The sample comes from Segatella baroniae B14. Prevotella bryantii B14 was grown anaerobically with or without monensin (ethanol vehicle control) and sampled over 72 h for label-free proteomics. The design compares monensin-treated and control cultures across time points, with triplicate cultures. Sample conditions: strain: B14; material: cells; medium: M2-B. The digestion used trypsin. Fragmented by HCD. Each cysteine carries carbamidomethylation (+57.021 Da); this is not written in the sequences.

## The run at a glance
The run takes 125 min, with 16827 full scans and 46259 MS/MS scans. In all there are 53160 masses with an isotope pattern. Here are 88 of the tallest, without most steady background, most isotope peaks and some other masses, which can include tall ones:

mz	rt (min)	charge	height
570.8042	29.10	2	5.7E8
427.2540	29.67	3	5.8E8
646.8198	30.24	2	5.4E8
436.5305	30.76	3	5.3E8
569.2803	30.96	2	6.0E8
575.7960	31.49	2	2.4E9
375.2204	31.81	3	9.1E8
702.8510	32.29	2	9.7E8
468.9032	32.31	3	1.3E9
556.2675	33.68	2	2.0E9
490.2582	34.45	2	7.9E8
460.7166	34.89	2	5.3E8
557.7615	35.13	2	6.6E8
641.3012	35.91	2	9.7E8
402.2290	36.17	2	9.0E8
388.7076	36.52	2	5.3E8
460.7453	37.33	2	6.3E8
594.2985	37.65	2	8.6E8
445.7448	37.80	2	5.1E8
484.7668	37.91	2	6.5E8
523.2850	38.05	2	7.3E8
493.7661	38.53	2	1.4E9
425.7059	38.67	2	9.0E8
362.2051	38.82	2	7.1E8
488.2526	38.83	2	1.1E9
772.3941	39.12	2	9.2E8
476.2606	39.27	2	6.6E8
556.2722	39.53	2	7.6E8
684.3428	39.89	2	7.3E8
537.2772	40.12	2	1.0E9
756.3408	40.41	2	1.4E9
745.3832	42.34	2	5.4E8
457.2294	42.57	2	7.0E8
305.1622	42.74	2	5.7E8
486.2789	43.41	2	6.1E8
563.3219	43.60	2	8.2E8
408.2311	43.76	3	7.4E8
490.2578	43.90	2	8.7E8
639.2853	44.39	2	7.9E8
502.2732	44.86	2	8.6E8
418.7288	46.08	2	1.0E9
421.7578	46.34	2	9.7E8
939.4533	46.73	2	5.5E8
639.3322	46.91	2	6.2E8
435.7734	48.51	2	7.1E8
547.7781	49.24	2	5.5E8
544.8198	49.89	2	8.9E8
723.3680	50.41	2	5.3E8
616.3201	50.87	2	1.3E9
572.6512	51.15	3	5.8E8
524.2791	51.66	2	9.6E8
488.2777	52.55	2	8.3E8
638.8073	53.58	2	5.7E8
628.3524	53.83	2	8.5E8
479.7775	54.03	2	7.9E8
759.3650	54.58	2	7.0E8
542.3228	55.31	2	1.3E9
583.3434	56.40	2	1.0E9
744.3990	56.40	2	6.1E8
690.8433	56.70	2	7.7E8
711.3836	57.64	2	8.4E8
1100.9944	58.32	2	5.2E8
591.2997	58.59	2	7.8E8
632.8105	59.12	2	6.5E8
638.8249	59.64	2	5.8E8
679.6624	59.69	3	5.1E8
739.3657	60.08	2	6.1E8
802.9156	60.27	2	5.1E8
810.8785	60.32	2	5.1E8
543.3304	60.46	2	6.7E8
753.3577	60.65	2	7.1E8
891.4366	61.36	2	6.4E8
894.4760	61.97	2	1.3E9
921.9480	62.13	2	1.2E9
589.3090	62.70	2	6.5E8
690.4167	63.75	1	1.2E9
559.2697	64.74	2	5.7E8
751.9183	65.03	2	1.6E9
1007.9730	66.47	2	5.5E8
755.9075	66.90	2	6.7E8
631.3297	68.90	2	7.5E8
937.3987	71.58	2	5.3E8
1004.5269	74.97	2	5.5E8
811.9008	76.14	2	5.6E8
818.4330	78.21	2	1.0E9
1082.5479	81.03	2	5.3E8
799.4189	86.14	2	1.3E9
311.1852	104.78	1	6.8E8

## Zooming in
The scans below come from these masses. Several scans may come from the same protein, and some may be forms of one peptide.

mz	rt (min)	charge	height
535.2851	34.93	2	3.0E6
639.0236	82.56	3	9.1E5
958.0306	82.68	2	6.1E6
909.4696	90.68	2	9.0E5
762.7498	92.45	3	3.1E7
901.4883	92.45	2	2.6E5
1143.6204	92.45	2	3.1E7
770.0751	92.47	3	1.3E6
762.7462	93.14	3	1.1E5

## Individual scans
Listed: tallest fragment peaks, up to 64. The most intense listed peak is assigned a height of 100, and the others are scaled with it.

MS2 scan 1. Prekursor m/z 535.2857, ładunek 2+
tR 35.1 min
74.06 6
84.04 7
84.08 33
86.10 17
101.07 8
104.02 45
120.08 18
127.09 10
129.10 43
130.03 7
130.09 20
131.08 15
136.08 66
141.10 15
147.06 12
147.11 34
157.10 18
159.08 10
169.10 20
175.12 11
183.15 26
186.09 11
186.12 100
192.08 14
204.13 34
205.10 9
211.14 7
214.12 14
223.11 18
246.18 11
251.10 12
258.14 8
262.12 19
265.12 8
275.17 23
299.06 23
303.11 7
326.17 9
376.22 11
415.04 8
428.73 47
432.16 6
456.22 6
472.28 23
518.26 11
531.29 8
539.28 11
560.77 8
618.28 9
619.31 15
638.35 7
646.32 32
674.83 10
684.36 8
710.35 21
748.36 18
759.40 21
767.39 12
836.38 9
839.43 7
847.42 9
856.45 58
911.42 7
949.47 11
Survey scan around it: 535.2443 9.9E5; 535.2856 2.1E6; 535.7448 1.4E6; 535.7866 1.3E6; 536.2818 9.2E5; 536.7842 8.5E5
Leading candidate: NVPIDNNGVK
Assignment confidence: 0.99
Protein: Outer membrane protein (PBR_0332, D8DXY3, Segatella baroniae)
Marked peaks: y1 (147.11) | y2 (246.18) | y5 (531.29) | y6 (646.32) | y7 (759.40) | y8 (856.45) | y8++ (428.73) | b2 (214.12) | b5 (539.28) | y1-H2O (129.10) | y1-NH3 (130.09) | y8-NH3 (839.43) | a2 (186.12) | int(PID) (326.17) | immonium K-NH3 (84.08) | immonium L/I (86.10)

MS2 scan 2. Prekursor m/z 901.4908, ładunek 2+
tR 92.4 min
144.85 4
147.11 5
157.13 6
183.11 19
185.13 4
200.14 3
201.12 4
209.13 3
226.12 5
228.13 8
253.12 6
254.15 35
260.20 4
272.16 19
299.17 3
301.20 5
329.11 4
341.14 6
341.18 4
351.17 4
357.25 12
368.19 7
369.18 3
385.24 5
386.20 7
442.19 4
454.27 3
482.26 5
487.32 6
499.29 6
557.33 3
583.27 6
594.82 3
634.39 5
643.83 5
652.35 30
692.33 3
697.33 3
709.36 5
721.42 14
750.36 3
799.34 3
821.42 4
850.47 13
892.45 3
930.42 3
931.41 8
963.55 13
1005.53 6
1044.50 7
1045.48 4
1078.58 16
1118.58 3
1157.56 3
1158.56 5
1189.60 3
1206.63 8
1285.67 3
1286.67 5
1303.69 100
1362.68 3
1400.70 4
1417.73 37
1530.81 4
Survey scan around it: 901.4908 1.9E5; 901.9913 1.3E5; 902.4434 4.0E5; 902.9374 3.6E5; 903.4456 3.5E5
Leading candidate: LSAINPQDIESFNILK
Assignment confidence: 0.99
Protein: Outer membrane protein (PBR_0332, D8DXY3, Segatella baroniae)
Marked peaks: y1 (147.11) | y2 (260.20) | y4 (487.32) | y5 (634.39) | y6 (721.42) | y7 (850.47) | y8 (963.55) | y9 (1078.58) | y10 (1206.63) | y11 (1303.69) | y11++ (652.35) | y12 (1417.73) | y12++ (709.36) | y13 (1530.81) | b2 (201.12) | b3 (272.16) | b4 (385.24) | b5 (499.29) | y10-NH3 (1189.60) | y10-H2O++ (594.82) | y11-H2O (1285.67) | y11-NH3 (1286.67) | y11-NH3++ (643.83) | y12-NH3 (1400.70) | b2-H2O (183.11) | b3-H2O (254.15) | b5-NH3 (482.26) | b8-H2O (821.42) | a4 (357.25) | int(AI-CO) (157.13) | int(AI) (185.13) | int(IN-CO) (200.14) | int(PQ) (226.12) | int(IN) (228.13) | int(AIN) (299.17) | int(PQD) (341.14) | int(SAIN) (386.20) | int(PQDIE) (583.27)

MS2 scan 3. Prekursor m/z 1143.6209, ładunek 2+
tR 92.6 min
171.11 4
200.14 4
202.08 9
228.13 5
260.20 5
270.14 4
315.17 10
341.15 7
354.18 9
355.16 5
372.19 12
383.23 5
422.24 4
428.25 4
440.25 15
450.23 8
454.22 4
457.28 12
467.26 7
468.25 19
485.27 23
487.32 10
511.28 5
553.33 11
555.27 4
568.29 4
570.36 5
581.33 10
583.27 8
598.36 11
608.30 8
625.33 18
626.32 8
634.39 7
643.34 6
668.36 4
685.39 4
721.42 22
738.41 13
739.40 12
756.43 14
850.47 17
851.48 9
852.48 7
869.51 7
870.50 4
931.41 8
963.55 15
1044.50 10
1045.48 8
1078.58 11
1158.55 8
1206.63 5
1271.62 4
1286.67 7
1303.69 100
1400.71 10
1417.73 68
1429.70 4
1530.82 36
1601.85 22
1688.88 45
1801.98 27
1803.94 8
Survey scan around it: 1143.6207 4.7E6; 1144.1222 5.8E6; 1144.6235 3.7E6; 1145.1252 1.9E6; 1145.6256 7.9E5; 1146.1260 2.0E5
Relative to scan 2, this peptide measures about 484.26 Da heavier. The two peak together, so the shorter may have broken off the longer in the ion source. Recurring here: scan 2's y6, y7, y8, y9, y10, y11, y12 and y13. Moved by the same mass: that scan's b2 to 685.39 (b7 here), b3 to 756.43 (b8 here), b4 to 869.51 (b9 here).
Leading candidate: GLSNILSAINPQDIESFNILK
Assignment confidence: 0.99
Protein: Outer membrane protein (PBR_0332, D8DXY3, Segatella baroniae)
Marked peaks: y2 (260.20) | y4 (487.32) | y5 (634.39) | y6 (721.42) | y7 (850.47) | y8 (963.55) | y9 (1078.58) | y10 (1206.63) | y11 (1303.69) | y12 (1417.73) | y13 (1530.82) | y14 (1601.85) | y15 (1688.88) | y16 (1801.98) | b2 (171.11) | b4 (372.19) | b5 (485.27) | b6 (598.36) | b7 (685.39) | b8 (756.43) | b9 (869.51) | y11-NH3 (1286.67) | y11-H2O++ (643.34) | y12-NH3 (1400.71) | b4-H2O (354.18) | b4-NH3 (355.16) | b5-H2O (467.26) | b5-NH3 (468.25) | b6-NH3 (581.33) | b7-NH3 (668.36) | b8-H2O (738.41) | b8-NH3 (739.40) | b9-NH3 (852.48) | a5 (457.28) | a6 (570.36) | int(NI-CO) (200.14) | int(SN) (202.08) | int(NI) (228.13) | int(LSN) (315.17) | int(PQD) (341.15) | int(LSNI) (428.25) | int(PQDIE) (583.27)

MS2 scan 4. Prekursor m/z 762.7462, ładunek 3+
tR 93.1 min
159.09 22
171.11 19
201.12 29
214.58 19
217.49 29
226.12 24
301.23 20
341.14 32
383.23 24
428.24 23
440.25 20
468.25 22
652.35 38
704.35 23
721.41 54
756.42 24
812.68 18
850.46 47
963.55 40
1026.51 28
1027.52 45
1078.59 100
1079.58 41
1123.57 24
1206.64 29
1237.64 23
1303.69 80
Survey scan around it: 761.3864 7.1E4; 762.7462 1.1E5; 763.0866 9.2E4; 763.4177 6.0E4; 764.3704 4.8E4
The same neutral mass as scan 3, in a different charge state. Recurring here: scan 3's b2, b8, y6, y7, y8, y9, y10 and y11.
Leading candidate: GLSNILSAINPQDIESFNILK
Assignment confidence: 0.90
Protein: Outer membrane protein (PBR_0332, D8DXY3, Segatella baroniae)
Marked peaks: y6 (721.41) | y7 (850.46) | y8 (963.55) | y9 (1078.59) | y10 (1206.64) | y11 (1303.69) | y11++ (652.35) | b2 (171.11) | b8 (756.42) | b5-NH3 (468.25) | int(LS) (201.12) | int(PQ) (226.12) | int(PQD) (341.14)

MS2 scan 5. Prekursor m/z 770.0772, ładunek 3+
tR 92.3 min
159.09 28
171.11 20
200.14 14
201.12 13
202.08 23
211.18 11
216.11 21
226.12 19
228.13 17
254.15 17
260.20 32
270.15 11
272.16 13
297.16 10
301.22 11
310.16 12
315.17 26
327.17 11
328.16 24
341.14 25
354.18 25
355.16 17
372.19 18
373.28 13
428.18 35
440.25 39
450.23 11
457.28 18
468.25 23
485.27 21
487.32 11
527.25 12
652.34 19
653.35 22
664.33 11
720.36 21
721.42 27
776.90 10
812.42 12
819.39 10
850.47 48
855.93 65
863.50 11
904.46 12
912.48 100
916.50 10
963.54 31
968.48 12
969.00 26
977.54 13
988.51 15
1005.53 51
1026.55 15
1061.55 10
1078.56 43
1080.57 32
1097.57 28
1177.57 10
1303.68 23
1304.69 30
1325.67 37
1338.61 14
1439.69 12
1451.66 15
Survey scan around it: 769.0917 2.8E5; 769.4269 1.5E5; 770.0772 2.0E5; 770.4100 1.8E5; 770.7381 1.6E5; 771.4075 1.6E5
Leading candidate: unidentified

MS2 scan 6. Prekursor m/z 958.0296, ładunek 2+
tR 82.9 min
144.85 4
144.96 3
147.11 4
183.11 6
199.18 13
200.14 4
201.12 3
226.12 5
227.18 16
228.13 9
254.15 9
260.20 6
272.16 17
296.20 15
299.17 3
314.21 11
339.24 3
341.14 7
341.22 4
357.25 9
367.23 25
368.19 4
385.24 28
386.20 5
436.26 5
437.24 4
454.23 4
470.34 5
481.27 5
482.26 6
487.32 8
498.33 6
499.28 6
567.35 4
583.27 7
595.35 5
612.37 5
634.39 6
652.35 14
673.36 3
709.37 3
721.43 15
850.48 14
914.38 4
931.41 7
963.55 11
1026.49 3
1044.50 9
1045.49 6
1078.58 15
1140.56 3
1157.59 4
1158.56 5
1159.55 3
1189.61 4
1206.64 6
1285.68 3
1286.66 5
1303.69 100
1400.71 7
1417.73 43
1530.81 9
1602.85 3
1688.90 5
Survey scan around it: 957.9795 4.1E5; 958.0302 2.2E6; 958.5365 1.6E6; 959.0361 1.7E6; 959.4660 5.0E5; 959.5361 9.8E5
Against scan 2, this peptide measures about 113.08 Da heavier. Recurring here: that scan's y8, y9, y10, y11, y11++, y12, y12++ and y13. Shifted by that mass: scan 2's b2 to 314.21 (b3 here), b3 to 385.24 (b4 here), b4 to 498.33 (b5 here), b5 to 612.37 (b6 here).
Leading candidate: ILSAINPQDIESFNILK
Assignment confidence: 0.99
Protein: Outer membrane protein (PBR_0332, D8DXY3, Segatella baroniae)
Marked peaks: y1 (147.11) | y2 (260.20) | y4 (487.32) | y5 (634.39) | y6 (721.43) | y7 (850.48) | y8 (963.55) | y9 (1078.58) | y10 (1206.64) | y11 (1303.69) | y11++ (652.35) | y12 (1417.73) | y12++ (709.37) | y13 (1530.81) | y15 (1688.90) | b2 (227.18) | b3 (314.21) | b4 (385.24) | b5 (498.33) | b6 (612.37) | y10-NH3 (1189.61) | y11-H2O (1285.68) | y11-NH3 (1286.66) | y12-NH3 (1400.71) | b3-H2O (296.20) | b4-H2O (367.23) | b6-NH3 (595.35) | a2 (199.18) | a4 (357.25) | int(LS-H2O) (183.11) | int(IN-CO) (200.14) | int(LS) (201.12) | int(PQ) (226.12) | int(IN) (228.13) | int(LSA-H2O) (254.15) | int(LSA) (272.16) | int(AIN) (299.17) | int(PQD) (341.14) | int(NIL) (341.22) | int(SAIN) (386.20) | int(PQDI) (454.23) | int(PQDIE) (583.27)

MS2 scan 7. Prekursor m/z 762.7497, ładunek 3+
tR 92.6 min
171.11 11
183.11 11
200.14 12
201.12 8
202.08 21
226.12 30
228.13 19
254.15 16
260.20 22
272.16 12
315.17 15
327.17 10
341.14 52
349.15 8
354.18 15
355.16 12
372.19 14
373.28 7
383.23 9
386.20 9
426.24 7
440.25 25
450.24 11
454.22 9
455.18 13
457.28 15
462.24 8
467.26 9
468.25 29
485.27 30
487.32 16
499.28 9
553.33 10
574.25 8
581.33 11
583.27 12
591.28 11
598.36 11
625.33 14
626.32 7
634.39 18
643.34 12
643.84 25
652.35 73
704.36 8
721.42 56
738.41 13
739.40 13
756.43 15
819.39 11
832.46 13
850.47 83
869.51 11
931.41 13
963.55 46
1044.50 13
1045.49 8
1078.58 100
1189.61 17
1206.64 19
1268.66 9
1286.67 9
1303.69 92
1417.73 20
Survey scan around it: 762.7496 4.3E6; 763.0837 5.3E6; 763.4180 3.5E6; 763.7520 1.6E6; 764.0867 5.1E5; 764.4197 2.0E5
Same neutral mass as scan 3, in a different charge state and at about the same time. Recurring here: that scan's y5, y6, y7, y8, y9, y10, y11 and y12.
Leading candidate: GLSNILSAINPQDIESFNILK
Assignment confidence: 0.99
Protein: Outer membrane protein (PBR_0332, D8DXY3, Segatella baroniae)
Marked peaks: y2 (260.20) | y3 (373.28) | y4 (487.32) | y5 (634.39) | y6 (721.42) | y7 (850.47) | y8 (963.55) | y9 (1078.58) | y10 (1206.64) | y11 (1303.69) | y11++ (652.35) | y12 (1417.73) | b2 (171.11) | b4 (372.19) | b5 (485.27) | b6 (598.36) | b8 (756.43) | b9 (869.51) | y7-H2O (832.46) | y10-NH3 (1189.61) | y11-H2O++ (643.34) | y11-NH3++ (643.84) | b4-H2O (354.18) | b4-NH3 (355.16) | b5-H2O (467.26) | b5-NH3 (468.25) | b6-NH3 (581.33) | b8-H2O (738.41) | b8-NH3 (739.40) | a5 (457.28) | int(LS-H2O) (183.11) | int(NI-CO) (200.14) | int(LS) (201.12) | int(SN) (202.08) | int(PQ) (226.12) | int(NI) (228.13) | int(LSA-H2O) (254.15) | int(LSA) (272.16) | int(LSN) (315.17) | int(PQD) (341.14) | int(SFN) (349.15) | int(SAIN) (386.20) | int(SFNI) (462.24) | int(PQDIE) (583.27)

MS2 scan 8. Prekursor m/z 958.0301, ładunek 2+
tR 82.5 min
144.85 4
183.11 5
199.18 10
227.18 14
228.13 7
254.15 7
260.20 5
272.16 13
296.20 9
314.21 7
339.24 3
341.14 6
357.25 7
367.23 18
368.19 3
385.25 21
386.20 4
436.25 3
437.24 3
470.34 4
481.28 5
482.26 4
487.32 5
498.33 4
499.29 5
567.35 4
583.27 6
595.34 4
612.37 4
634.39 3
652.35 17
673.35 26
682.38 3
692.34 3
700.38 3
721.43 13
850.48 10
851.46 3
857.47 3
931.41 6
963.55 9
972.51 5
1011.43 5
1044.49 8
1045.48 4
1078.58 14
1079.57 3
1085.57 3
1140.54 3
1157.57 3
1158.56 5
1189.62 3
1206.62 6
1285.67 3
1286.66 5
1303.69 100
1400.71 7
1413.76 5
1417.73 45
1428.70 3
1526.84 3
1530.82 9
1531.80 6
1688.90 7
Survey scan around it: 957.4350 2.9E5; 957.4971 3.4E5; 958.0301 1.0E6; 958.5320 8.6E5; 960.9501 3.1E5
The same precursor as scan 6 and at about the same time. Shared peaks include scan 6's y8, y9, y10, y11, y11++, y12, y13 and y15.
Leading candidate: ILSAINPQDIESFNILK
Assignment confidence: 0.99
Protein: Outer membrane protein (PBR_0332, D8DXY3, Segatella baroniae)
Marked peaks: y2 (260.20) | y4 (487.32) | y5 (634.39) | y6 (721.43) | y7 (850.48) | y8 (963.55) | y9 (1078.58) | y10 (1206.62) | y11 (1303.69) | y11++ (652.35) | y12 (1417.73) | y13 (1530.82) | y15 (1688.90) | b2 (227.18) | b3 (314.21) | b4 (385.25) | b5 (498.33) | b6 (612.37) | y10-NH3 (1189.62) | y11-H2O (1285.67) | y11-NH3 (1286.66) | y12-NH3 (1400.71) | b3-H2O (296.20) | b4-H2O (367.23) | b6-NH3 (595.34) | a2 (199.18) | a4 (357.25) | a5 (470.34) | int(IN) (228.13) | int(LSA-H2O) (254.15) | int(LSA) (272.16) | int(PQD) (341.14) | int(SAIN) (386.20) | int(PQDIE) (583.27)

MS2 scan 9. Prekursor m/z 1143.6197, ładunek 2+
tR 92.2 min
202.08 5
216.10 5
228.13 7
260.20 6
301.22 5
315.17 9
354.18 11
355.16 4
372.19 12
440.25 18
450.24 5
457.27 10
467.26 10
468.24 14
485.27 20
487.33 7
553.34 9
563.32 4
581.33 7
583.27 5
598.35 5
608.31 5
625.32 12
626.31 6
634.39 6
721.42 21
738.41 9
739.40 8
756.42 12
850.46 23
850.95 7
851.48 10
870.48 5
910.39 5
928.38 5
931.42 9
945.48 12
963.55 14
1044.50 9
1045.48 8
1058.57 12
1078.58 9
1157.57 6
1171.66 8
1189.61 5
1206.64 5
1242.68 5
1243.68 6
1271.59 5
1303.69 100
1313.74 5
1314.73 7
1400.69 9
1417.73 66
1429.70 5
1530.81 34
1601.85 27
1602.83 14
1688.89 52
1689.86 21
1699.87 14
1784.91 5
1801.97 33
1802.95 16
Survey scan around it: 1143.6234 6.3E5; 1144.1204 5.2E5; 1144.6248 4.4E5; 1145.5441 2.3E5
The same precursor as scan 3 and at about the same time. Shared peaks include scan 3's y9, y10, y11, y12, y13, y14, y15 and y16.
Leading candidate: GLSNILSAINPQDIESFNILK
Assignment confidence: 0.99
Protein: Outer membrane protein (PBR_0332, D8DXY3, Segatella baroniae)
Marked peaks: y2 (260.20) | y4 (487.33) | y5 (634.39) | y6 (721.42) | y7 (850.46) | y8 (963.55) | y9 (1078.58) | y10 (1206.64) | y11 (1303.69) | y12 (1417.73) | y13 (1530.81) | y14 (1601.85) | y15 (1688.89) | y16 (1801.97) | y19++ (1058.57) | b4 (372.19) | b5 (485.27) | b6 (598.35) | b8 (756.42) | y10-NH3 (1189.61) | y12-NH3 (1400.69) | y16-NH3 (1784.91) | b4-H2O (354.18) | b4-NH3 (355.16) | b5-H2O (467.26) | b5-NH3 (468.24) | b6-NH3 (581.33) | b8-H2O (738.41) | b8-NH3 (739.40) | a5 (457.27) | int(SN) (202.08) | int(NI) (228.13) | int(LSN) (315.17) | int(PQDIE) (583.27)

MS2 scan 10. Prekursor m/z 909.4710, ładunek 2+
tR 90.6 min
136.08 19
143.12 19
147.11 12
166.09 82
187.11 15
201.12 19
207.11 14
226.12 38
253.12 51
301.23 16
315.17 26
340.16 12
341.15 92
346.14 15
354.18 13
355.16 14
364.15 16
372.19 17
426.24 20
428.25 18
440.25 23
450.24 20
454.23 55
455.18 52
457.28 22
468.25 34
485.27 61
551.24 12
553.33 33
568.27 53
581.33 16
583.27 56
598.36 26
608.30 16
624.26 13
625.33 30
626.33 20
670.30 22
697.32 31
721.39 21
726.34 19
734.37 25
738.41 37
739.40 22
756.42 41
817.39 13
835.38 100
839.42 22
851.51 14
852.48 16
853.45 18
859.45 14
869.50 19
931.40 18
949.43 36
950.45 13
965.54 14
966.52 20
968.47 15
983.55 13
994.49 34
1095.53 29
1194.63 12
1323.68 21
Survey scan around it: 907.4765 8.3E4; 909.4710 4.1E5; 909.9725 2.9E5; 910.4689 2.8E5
Compared with scan 4, the neutral mass is about 468.29 Da lighter. The peaks in common include that scan's b8. Shifted by that mass: that scan's y6 to 253.12 (y2 here), y11 to 835.38 (y7 here).
Leading candidate: GLSNILSAINPQDIESF
Assignment confidence: 0.99
Protein: Outer membrane protein (PBR_0332, D8DXY3, Segatella baroniae)
Marked peaks: y1 (166.09) | y2 (253.12) | y7 (835.38) | y8 (949.43) | b4 (372.19) | b5 (485.27) | b6 (598.36) | b8 (756.42) | b9 (869.50) | b10 (983.55) | b13 (1323.68) | y3-H2O (364.15) | y7-H2O (817.39) | y8-H2O (931.40) | b4-H2O (354.18) | b4-NH3 (355.16) | b5-NH3 (468.25) | b6-NH3 (581.33) | b8-H2O (738.41) | b8-NH3 (739.40) | b9-H2O (851.51) | b9-NH3 (852.48) | b10-H2O (965.54) | b10-NH3 (966.52) | a2 (143.12) | a5 (457.28) | int(LS) (201.12) | int(PQ) (226.12) | int(LSN) (315.17) | int(NPQ) (340.16) | int(PQD) (341.15) | int(LSNI) (428.25) | int(NPQD) (455.18) | int(PQDIE) (583.27) | int(PQDIES) (670.30)

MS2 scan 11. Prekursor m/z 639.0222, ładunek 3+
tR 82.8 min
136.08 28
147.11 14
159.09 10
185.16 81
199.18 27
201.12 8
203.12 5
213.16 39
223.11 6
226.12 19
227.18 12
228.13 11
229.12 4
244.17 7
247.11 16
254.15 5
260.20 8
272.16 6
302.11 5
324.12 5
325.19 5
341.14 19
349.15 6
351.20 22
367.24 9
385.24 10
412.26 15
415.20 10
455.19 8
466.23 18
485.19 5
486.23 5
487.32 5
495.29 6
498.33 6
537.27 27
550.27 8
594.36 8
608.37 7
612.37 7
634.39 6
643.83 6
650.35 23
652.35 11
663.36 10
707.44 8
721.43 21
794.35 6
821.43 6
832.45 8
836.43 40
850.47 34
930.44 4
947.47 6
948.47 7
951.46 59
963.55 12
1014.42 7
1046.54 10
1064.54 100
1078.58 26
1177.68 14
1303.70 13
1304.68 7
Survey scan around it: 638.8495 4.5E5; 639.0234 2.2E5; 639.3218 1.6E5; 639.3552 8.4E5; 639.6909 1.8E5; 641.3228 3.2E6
Same neutral mass as scan 6, at another charge and at about the same time. Shared peaks include scan 6's y4, y5, y6, y7, y8, y9, y11 and y11++.
Leading candidate: ILSAINPQDIESFNILK
Assignment confidence: 0.99
Protein: Outer membrane protein (PBR_0332, D8DXY3, Segatella baroniae)
Marked peaks: y1 (147.11) | y2 (260.20) | y4 (487.32) | y4++ (244.17) | y5 (634.39) | y6 (721.43) | y7 (850.47) | y8 (963.55) | y9 (1078.58) | y11 (1303.70) | y11++ (652.35) | b2 (227.18) | b4 (385.24) | b5 (498.33) | b6 (612.37) | y7-H2O (832.45) | y11-NH3++ (643.83) | y15-NH3++ (836.43) | b4-H2O (367.24) | b6-H2O (594.36) | a2 (199.18) | int(LSA-H2O) (254.15) | int(LSA) (272.16) | int(INP) (325.19) | int(PQD) (341.14) | int(SFN) (349.15) | int(NPQD) (455.19)

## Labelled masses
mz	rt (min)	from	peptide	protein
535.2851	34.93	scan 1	NVPIDNNGVK	Outer membrane protein (D8DXY3)
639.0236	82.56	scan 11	ILSAINPQDIESFNILK	Outer membrane protein (D8DXY3)
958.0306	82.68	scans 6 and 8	ILSAINPQDIESFNILK	Outer membrane protein (D8DXY3)
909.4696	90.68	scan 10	GLSNILSAINPQDIESF	Outer membrane protein (D8DXY3)
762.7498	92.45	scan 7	GLSNILSAINPQDIESFNILK	Outer membrane protein (D8DXY3)
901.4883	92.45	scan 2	LSAINPQDIESFNILK	Outer membrane protein (D8DXY3)
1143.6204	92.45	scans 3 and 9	GLSNILSAINPQDIESFNILK	Outer membrane protein (D8DXY3)
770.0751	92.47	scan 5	unknown	-
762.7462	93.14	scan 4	GLSNILSAINPQDIESFNILK	Outer membrane protein (D8DXY3)

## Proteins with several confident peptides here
- Scans 1, 2, 3, 4, 6, 7, 8, 9, 10 and 11: 5 peptides of Outer membrane protein (PBR_0332, D8DXY3, Segatella baroniae). These scans cover residues 186-216 of its 1030 residues.